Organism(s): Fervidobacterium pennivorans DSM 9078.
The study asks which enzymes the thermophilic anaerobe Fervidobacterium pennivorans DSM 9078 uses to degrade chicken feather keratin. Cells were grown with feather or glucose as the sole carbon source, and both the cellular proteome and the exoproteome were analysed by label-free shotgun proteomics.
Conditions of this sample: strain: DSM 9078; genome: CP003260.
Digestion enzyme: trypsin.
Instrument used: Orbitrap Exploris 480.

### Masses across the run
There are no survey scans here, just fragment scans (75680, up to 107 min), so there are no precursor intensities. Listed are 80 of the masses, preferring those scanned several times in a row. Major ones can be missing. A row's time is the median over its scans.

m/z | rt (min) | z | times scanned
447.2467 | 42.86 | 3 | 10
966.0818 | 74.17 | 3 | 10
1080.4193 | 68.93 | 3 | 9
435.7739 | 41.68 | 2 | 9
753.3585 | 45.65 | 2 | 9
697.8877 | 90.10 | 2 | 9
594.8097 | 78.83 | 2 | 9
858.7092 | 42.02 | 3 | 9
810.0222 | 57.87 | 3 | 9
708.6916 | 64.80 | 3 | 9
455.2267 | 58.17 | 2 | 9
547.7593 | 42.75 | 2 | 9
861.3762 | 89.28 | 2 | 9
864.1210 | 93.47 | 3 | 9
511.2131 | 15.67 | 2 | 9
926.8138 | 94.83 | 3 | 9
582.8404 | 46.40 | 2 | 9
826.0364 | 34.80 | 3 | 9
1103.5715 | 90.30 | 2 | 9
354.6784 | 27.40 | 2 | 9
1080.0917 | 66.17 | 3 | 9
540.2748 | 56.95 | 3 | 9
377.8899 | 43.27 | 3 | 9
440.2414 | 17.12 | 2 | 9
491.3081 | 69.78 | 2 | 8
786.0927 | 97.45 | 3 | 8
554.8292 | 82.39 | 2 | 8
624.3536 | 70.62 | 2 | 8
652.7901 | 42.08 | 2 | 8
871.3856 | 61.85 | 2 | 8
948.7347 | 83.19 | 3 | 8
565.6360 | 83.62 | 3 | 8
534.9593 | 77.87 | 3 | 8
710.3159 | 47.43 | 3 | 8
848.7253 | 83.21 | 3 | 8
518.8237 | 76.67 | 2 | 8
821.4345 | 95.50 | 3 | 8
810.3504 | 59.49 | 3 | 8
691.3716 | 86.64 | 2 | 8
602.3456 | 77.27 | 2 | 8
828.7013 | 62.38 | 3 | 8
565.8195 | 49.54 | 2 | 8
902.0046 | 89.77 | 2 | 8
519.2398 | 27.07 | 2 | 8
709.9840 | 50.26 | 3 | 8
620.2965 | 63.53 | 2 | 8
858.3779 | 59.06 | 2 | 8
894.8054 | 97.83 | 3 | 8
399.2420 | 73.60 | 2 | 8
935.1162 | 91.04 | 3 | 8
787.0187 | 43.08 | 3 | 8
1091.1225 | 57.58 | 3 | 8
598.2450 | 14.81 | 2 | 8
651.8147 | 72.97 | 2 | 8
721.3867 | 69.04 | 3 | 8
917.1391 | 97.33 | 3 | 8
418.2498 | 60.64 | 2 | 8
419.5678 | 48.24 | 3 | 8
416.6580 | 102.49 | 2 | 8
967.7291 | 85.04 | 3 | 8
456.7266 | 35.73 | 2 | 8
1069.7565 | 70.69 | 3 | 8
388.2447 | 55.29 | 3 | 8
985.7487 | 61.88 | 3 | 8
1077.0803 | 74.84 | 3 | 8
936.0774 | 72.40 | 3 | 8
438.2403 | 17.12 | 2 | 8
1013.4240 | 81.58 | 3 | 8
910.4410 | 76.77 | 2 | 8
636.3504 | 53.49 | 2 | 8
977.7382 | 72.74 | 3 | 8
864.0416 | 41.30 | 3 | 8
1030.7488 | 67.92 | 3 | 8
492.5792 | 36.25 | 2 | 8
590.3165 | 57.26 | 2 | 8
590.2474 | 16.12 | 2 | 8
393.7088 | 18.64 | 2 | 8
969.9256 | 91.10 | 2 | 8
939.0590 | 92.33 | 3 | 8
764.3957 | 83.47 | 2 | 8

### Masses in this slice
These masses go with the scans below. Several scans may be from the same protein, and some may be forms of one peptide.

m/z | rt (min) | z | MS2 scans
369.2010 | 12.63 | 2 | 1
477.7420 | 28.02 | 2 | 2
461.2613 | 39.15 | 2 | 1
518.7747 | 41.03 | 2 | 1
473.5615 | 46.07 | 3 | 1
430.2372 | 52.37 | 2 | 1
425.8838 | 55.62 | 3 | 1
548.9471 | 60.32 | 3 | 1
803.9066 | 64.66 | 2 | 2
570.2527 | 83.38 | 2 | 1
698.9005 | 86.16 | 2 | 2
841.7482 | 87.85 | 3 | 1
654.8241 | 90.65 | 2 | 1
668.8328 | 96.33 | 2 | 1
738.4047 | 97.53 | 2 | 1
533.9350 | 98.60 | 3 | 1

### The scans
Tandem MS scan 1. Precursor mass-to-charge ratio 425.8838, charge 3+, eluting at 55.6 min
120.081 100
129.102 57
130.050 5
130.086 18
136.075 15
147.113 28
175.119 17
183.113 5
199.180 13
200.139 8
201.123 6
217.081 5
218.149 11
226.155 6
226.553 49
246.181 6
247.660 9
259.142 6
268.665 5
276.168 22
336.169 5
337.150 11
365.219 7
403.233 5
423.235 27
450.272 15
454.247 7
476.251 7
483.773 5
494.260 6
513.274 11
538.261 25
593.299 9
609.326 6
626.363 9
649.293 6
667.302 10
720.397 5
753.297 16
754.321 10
Suggested sequence: FKFVSEDFTR
P(correct): 99%
Protein: Reverse gyrase (rgy, H9UDK4)
Peak identities: y1 +R 175.12 | y4 +DFT 538.26 | y5 +E 667.30 | b2 +FK 276.17 | b3 +F 423.24 | y5-18 649.29 | b2-17 259.14 | imm. F 120.08

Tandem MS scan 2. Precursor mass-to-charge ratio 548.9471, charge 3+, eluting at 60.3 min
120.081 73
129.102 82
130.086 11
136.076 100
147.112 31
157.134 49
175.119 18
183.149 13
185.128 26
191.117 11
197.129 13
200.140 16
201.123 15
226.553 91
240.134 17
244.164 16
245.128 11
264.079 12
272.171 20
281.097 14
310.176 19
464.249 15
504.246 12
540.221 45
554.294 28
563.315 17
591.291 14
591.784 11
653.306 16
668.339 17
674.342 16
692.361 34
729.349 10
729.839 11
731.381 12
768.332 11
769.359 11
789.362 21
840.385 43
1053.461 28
Suggested sequence: KYTAVELGDNPFYK
P(correct): 99%
Protein: Carbohydrate ABC transporter substrate-binding protein, CUT1 family (Ferpe_1718, H9UE31)
Peak identities: y1 +K 147.11 | y2 +Y 310.18 | y4 +PF 554.29 | y5 +N 668.34 | y7 +GD 840.39 | y10^2+ +VEL 591.29 | b4 464.25 | b5 +V 563.32 | b6 +E 692.36 | y1-18 129.10 | y1-17 130.09 | b6-18 674.34 | int. PF 245.13 | imm. F 120.08 | imm. Y 136.08

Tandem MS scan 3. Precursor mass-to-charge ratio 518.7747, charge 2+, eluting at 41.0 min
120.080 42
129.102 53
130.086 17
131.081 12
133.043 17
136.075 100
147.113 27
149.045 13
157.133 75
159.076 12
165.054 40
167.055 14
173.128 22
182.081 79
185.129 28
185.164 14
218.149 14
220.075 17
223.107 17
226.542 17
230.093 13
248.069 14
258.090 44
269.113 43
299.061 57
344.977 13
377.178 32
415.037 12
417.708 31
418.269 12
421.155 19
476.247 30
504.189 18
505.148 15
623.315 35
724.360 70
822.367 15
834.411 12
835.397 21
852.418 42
Suggested sequence: ALQTFVSRD
P(correct): 99%
Protein: Ribosome-associated protein Y (PSrp-1) (Ferpe_0644, H9UB80)
Peak identities: y3 +SRD 377.18 | y4 +V 476.25 | y5 +F 623.32 | y6 +T 724.36 | y7 +Q 852.42 | b2 +AL 185.13 | y7-18 834.41 | y7-17 835.40 | y7-18^2+ 417.71 | a2 157.13 | imm. F 120.08

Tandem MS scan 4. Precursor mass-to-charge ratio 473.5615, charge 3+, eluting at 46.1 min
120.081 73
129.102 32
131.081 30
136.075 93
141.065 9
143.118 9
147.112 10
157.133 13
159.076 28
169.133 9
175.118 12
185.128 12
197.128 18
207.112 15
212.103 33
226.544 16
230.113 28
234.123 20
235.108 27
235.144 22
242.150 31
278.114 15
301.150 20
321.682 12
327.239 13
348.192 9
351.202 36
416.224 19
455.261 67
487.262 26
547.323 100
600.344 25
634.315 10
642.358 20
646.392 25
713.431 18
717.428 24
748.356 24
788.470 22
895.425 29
Suggested sequence: VYNFFNSDREK
P(correct): 90%
Protein: Reverse gyrase (rgy, H9UDK4)
Peak identities: y1 +K 147.11 | y5 634.32 | y6 +N 748.36 | y7 +F 895.43 | y1-18 129.10 | a2 235.14 | imm. F 120.08 | imm. Y 136.08
Further peaks fit a co-eluting peptide: ASAAVPVFGK [z=2] - b2 159.08 | b3 230.11 | b4 301.15 | y3 351.20 | y5 547.32 | y6 646.39 | y7 717.43 | y8 788.47

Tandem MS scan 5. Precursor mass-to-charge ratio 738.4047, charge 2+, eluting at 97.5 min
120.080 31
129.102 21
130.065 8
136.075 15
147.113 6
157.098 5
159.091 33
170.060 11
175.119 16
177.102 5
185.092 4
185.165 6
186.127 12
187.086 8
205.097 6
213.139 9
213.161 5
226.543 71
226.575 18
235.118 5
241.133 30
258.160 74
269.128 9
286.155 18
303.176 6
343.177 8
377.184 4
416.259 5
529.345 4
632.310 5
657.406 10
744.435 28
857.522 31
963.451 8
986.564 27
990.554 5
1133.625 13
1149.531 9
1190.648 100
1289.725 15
Suggested sequence: WVGFELSQLIQR
P(correct): 99%
Protein: Reverse gyrase (rgy, H9UDK4)
Peak identities: y1 +R 175.12 | y2 +Q 303.18 | y3 +I 416.26 | y4 +L 529.35 | y5 +Q 657.41 | y6 +S 744.44 | y7 +L 857.52 | y8 +E 986.56 | y9 +F 1133.63 | y10 +G 1190.65 | y11 +V 1289.73 | b2 +WV 286.16 | b3 +G 343.18 | a2 258.16 | int. VG-28 129.10 | int. VG 157.10 | int. GF-28 177.10 | int. GF 205.10 | imm. F 120.08 | imm. W 159.09

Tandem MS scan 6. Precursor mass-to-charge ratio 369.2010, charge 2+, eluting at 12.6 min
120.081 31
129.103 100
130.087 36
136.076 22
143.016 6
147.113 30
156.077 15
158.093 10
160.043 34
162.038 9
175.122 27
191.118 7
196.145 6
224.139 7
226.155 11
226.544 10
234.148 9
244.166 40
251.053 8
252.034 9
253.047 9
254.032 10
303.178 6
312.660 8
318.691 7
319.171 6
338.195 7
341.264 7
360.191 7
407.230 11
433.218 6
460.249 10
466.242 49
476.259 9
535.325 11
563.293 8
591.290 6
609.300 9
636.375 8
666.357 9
Suggested sequence: no confident match

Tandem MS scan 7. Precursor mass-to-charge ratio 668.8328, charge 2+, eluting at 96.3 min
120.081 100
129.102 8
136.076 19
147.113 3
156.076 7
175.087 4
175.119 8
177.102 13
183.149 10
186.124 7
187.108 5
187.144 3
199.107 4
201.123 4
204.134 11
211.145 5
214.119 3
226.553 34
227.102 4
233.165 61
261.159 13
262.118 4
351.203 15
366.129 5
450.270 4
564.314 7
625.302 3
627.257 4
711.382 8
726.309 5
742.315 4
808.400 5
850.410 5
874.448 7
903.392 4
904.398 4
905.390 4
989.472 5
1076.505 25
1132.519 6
Suggested sequence: FLSDYFNVFGK
P(correct): 99%
Protein: Diaminopimelate epimerase (Ferpe_0310, H9UAA8)
Peak identities: y1 +K 147.11 | y2 +G 204.13 | y3 +F 351.20 | y4 +V 450.27 | y5 +N 564.31 | y6 +F 711.38 | y7 +Y 874.45 | y8 +D 989.47 | y9 +S 1076.51 | b2 +FL 261.16 | y1-18 129.10 | y2-18 186.12 | y2-17 187.11 | a2 233.17 | int. LS 201.12 | int. NV 214.12 | int. FN 262.12 | int. SDY 366.13 | imm. F 120.08 | imm. Y 136.08

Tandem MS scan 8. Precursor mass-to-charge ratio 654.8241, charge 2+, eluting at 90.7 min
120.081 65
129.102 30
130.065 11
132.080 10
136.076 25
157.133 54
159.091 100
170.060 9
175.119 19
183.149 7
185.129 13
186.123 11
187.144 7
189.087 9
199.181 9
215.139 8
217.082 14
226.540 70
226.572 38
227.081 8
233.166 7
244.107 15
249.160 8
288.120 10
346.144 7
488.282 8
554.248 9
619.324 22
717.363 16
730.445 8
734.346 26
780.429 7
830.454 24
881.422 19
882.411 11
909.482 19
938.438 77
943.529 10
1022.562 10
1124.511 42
Suggested sequence: AIWGFDMEIAR
P(correct): 99%
Protein: Diaminopimelate epimerase (Ferpe_0310, H9UAA8)
Peak identities: y1 +R 175.12 | y4 +EIA 488.28 | y5 +M 619.32 | y6 +D 734.35 | y7 +F 881.42 | y8 +G 938.44 | y9 +W 1124.51 | b2 +AI 185.13 | y9-17^2+ 554.25 | a2 157.13 | int. WG 244.11 | imm. F 120.08 | imm. W 159.09

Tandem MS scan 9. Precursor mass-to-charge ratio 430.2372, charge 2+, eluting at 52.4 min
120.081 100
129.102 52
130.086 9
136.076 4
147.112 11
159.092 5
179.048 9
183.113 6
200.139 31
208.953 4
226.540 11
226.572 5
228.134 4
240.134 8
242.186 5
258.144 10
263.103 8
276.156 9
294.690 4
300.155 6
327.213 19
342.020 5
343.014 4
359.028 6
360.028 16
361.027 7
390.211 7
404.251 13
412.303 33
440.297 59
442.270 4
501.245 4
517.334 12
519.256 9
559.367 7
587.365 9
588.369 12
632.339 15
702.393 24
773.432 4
Suggested sequence: NIIEGWK
P(correct): 98%
Protein: Carbohydrate ABC transporter substrate-binding protein, CUT1 family (Ferpe_1718, H9UE31)
Peak identities: y1 +K 147.11 | y3 +GW 390.21 | y4 +E 519.26 | y5 +I 632.34 | b2 +NI 228.13 | y1-18 129.10 | y1-17 130.09 | y4-18 501.25 | a2 200.14 | imm. W 159.09
Further peaks fit a co-eluting peptide: RIGLFDALKEK [z=3] - y2 276.16 | b3 327.21 | y3 404.25 | b4 440.30 | y4 517.33 | b5 587.37 | y5 588.37 | b6 702.39 | b7 773.43

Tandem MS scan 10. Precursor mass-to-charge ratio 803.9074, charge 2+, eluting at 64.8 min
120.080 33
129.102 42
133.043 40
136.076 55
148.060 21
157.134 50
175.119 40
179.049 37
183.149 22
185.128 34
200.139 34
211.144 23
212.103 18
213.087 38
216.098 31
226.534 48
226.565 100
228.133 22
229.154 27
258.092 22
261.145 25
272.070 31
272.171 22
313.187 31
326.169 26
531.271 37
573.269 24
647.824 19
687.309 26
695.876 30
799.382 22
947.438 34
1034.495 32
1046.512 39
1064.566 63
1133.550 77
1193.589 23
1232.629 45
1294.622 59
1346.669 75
Compared with scan 3, the neutral mass is about 570.27 Da heavier. Recurring here: that scan's b2. Shifted by that mass: that scan's y3 to 947.44 (y8 here), y4 to 1046.51 (y9 here), y5 to 1193.59 (y10 here), y6 to 1294.62 (y11 here).
Suggested sequence: ALQTFVSRDDVNIE
P(correct): 99%
Protein: Ribosome-associated protein Y (PSrp-1) (Ferpe_0644, H9UB80)
Peak identities: y1 +E 148.06 | y2 +I 261.15 | y8 947.44 | y9 +V 1046.51 | y10 +F 1193.59 | y11 +T 1294.62 | y11^2+ 647.82 | b2 +AL 185.13 | b3 +Q 313.19 | b10 1133.55 | b11 +V 1232.63 | b12 +N 1346.67 | a2 157.13 | imm. F 120.08

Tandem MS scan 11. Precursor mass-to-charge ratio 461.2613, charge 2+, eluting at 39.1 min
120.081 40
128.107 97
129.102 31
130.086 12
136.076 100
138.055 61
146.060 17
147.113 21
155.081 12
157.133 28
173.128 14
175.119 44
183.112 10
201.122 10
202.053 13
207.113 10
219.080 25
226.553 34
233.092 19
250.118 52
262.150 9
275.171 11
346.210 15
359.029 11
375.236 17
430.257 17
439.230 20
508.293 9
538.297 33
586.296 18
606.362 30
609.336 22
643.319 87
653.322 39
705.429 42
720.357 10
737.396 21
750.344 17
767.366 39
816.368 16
Against scan 3, the neutral mass is about 115.03 Da lighter. Moved by the same mass: scan 3's y3 to 262.15 (y2 here), y5 to 508.29 (y4 here), y6 to 609.34 (y5 here), y7 to 737.40 (y6 here).
Suggested sequence: ALQTFVSR
P(correct): 99%
Protein: Ribosome-associated protein Y (PSrp-1) (Ferpe_0644, H9UB80)
Peak identities: y1 +R 175.12 | y2 +S 262.15 | y4 +FV 508.29 | y5 +T 609.34 | y6 +Q 737.40 | a2 157.13 | imm. F 120.08
Further peaks fit a co-eluting peptide: AM(ox)VFLAGAK [z=2] - y1 147.11 | b2 219.08 | y3 275.17 | y4 346.21 | y6 606.36 | y7 705.43

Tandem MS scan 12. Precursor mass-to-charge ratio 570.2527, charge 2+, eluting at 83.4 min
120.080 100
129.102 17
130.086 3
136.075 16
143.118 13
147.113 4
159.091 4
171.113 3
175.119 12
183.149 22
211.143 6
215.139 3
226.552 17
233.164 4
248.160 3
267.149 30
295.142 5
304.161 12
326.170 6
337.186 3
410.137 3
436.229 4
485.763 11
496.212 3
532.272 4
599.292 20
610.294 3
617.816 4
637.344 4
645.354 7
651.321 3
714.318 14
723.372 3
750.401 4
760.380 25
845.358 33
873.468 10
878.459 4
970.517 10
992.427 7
Suggested sequence: FFMDYFNR
P(correct): 99%
Protein: Diaminopimelate epimerase (Ferpe_0310, H9UAA8)
Peak identities: y1 +R 175.12 | y3 +FN 436.23 | y4 +Y 599.29 | y5 +D 714.32 | y6 +M 845.36 | y7 +F 992.43 | b2 +FF 295.14 | a2 267.15 | int. MDY 410.14 | imm. F 120.08 | imm. Y 136.08

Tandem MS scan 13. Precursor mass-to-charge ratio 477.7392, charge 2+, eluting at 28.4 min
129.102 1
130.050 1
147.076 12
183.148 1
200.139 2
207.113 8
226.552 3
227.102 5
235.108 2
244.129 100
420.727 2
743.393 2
Suggested sequence: NLC(cam)SVYAK
P(correct): 60%
Runners-up: something else 40%
Protein: Reverse gyrase (rgy, H9UDK4), if the peptide is right
Peak identities: y1-18 129.10 | a2 200.14

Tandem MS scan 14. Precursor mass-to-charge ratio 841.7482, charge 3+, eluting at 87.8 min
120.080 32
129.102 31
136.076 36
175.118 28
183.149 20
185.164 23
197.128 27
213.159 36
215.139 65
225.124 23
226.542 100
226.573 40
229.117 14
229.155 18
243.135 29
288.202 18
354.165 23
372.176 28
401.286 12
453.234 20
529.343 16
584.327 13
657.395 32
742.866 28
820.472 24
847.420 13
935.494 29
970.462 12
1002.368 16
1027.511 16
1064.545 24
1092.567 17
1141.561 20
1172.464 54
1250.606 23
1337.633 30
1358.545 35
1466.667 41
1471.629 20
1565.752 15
Suggested sequence: ELEVLMDKVESGEEDYQQILR
P(correct): 99%
Protein: Reverse gyrase (rgy, H9UDK4)
Peak identities: y1 +R 175.12 | y2 +L 288.20 | y3 +I 401.29 | y4 +Q 529.34 | y5 +Q 657.40 | y6 +Y 820.47 | y7 +D 935.49 | y8 +E 1064.55 | y10 +GE 1250.61 | y11 +S 1337.63 | y12 +E 1466.67 | y13 +V 1565.75 | y14^2+ +K 847.42 | y16^2+ +MD 970.46 | b2 +EL 243.14 | b3 +E 372.18 | b5 +VL 584.33 | b2-18 225.12 | b3-18 354.17 | b4-18 453.23 | a2 215.14 | int. VL-28 185.16 | int. VL 213.16 | int. EV 229.12 | imm. Y 136.08

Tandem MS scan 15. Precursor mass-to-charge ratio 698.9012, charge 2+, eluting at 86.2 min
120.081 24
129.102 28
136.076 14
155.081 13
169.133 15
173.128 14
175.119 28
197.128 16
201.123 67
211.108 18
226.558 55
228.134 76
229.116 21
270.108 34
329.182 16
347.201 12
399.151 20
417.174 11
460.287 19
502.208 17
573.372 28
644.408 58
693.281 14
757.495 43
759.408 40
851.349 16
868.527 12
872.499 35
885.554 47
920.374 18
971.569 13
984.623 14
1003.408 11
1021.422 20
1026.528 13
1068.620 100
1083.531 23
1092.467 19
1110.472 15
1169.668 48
Suggested sequence: VQTPVLGWVIER
P(correct): 99%
Protein: Reverse gyrase (rgy, H9UDK4)
Peak identities: y1 +R 175.12 | y6 759.41 | y7 +L 872.50 | y8 +V 971.57 | y9 +P 1068.62 | y10 +T 1169.67 | b2 +VQ 228.13 | b3 +T 329.18 | b2-17 211.11

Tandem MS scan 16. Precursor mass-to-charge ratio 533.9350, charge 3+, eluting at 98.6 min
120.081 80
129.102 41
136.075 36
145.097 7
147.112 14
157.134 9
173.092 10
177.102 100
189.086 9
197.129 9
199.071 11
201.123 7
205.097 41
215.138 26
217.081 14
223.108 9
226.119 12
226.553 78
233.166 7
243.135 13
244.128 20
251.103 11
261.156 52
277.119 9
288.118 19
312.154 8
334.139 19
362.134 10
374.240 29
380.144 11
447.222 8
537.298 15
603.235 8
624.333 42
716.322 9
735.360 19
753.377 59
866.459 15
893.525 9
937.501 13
Suggested sequence: GFELSEAIESYLNK
P(correct): 99%
Protein: Ribosome-associated protein Y (PSrp-1) (Ferpe_0644, H9UB80)
Peak identities: y1 +K 147.11 | y2 +N 261.16 | y3 +L 374.24 | y4 +Y 537.30 | y5 +S 624.33 | y6 +E 753.38 | y7 +I 866.46 | y8 +A 937.50 | b2 +GF 205.10 | b3 +E 334.14 | b4 +L 447.22 | y1-18 129.10 | y2-17 244.13 | y6-18 735.36 | b7-18 716.32 | a2 177.10 | int. SE-28 189.09 | int. SE-18 199.07 | int. LS 201.12 | int. EL-28 215.14 | int. SE 217.08 | int. SY-28 223.11 | int. EL 243.14 | int. SY 251.10 | int. FE 277.12 | int. SEA 288.12 | int. ESY-18 362.13 | int. ESY 380.14 | imm. F 120.08 | imm. Y 136.08

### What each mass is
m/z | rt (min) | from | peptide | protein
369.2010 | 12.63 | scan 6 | unassigned | -
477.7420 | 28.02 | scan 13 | NLC(cam)SVYAK (uncertain) | rgy, if the peptide is right
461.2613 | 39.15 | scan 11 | ALQTFVSR | Ribosome-associated protein Y (PSrp-1) (H9UB80)
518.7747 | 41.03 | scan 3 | ALQTFVSRD | Ribosome-associated protein Y (PSrp-1) (H9UB80)
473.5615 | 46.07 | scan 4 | VYNFFNSDREK | rgy
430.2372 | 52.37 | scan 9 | NIIEGWK | Carbohydrate ABC transporter substrate-binding protein, CUT1 family (H9UE31)
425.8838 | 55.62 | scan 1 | FKFVSEDFTR | rgy
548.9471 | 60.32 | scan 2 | KYTAVELGDNPFYK | Carbohydrate ABC transporter substrate-binding protein, CUT1 family (H9UE31)
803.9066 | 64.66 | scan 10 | ALQTFVSRDDVNIE | Ribosome-associated protein Y (PSrp-1) (H9UB80)
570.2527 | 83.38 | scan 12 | FFMDYFNR | Diaminopimelate epimerase (H9UAA8)
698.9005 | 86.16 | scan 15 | VQTPVLGWVIER | rgy
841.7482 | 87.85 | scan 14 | ELEVLMDKVESGEEDYQQILR | rgy
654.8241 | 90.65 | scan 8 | AIWGFDMEIAR | Diaminopimelate epimerase (H9UAA8)
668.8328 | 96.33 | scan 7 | FLSDYFNVFGK | Diaminopimelate epimerase (H9UAA8)
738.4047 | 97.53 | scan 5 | WVGFELSQLIQR | rgy
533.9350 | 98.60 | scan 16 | GFELSEAIESYLNK | Ribosome-associated protein Y (PSrp-1) (H9UB80)

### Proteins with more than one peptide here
- Scans 1, 4, 5, 14 and 15: 5 peptides of Reverse gyrase (rgy, H9UDK4). These scans cover residues 769-780, 792-803 and 1096-1137 of its 1146 residues. Scan 13 may belong here too.
- Scans 2 and 9: 2 peptides of Carbohydrate ABC transporter substrate-binding protein, CUT1 family (Ferpe_1718, H9UE31). These scans cover residues 118-124 and 236-249 of its 416 residues.
- Scans 3, 10, 11 and 16: 4 peptides of Ribosome-associated protein Y (PSrp-1) (Ferpe_0644, H9UB80). These scans cover residues 9-22 and 30-43 of its 184 residues.
- Scans 7, 8 and 12: 3 peptides of Diaminopimelate epimerase (Ferpe_0310, H9UAA8). These scans cover residues 63-70, 88-98 and 156-166 of its 255 residues.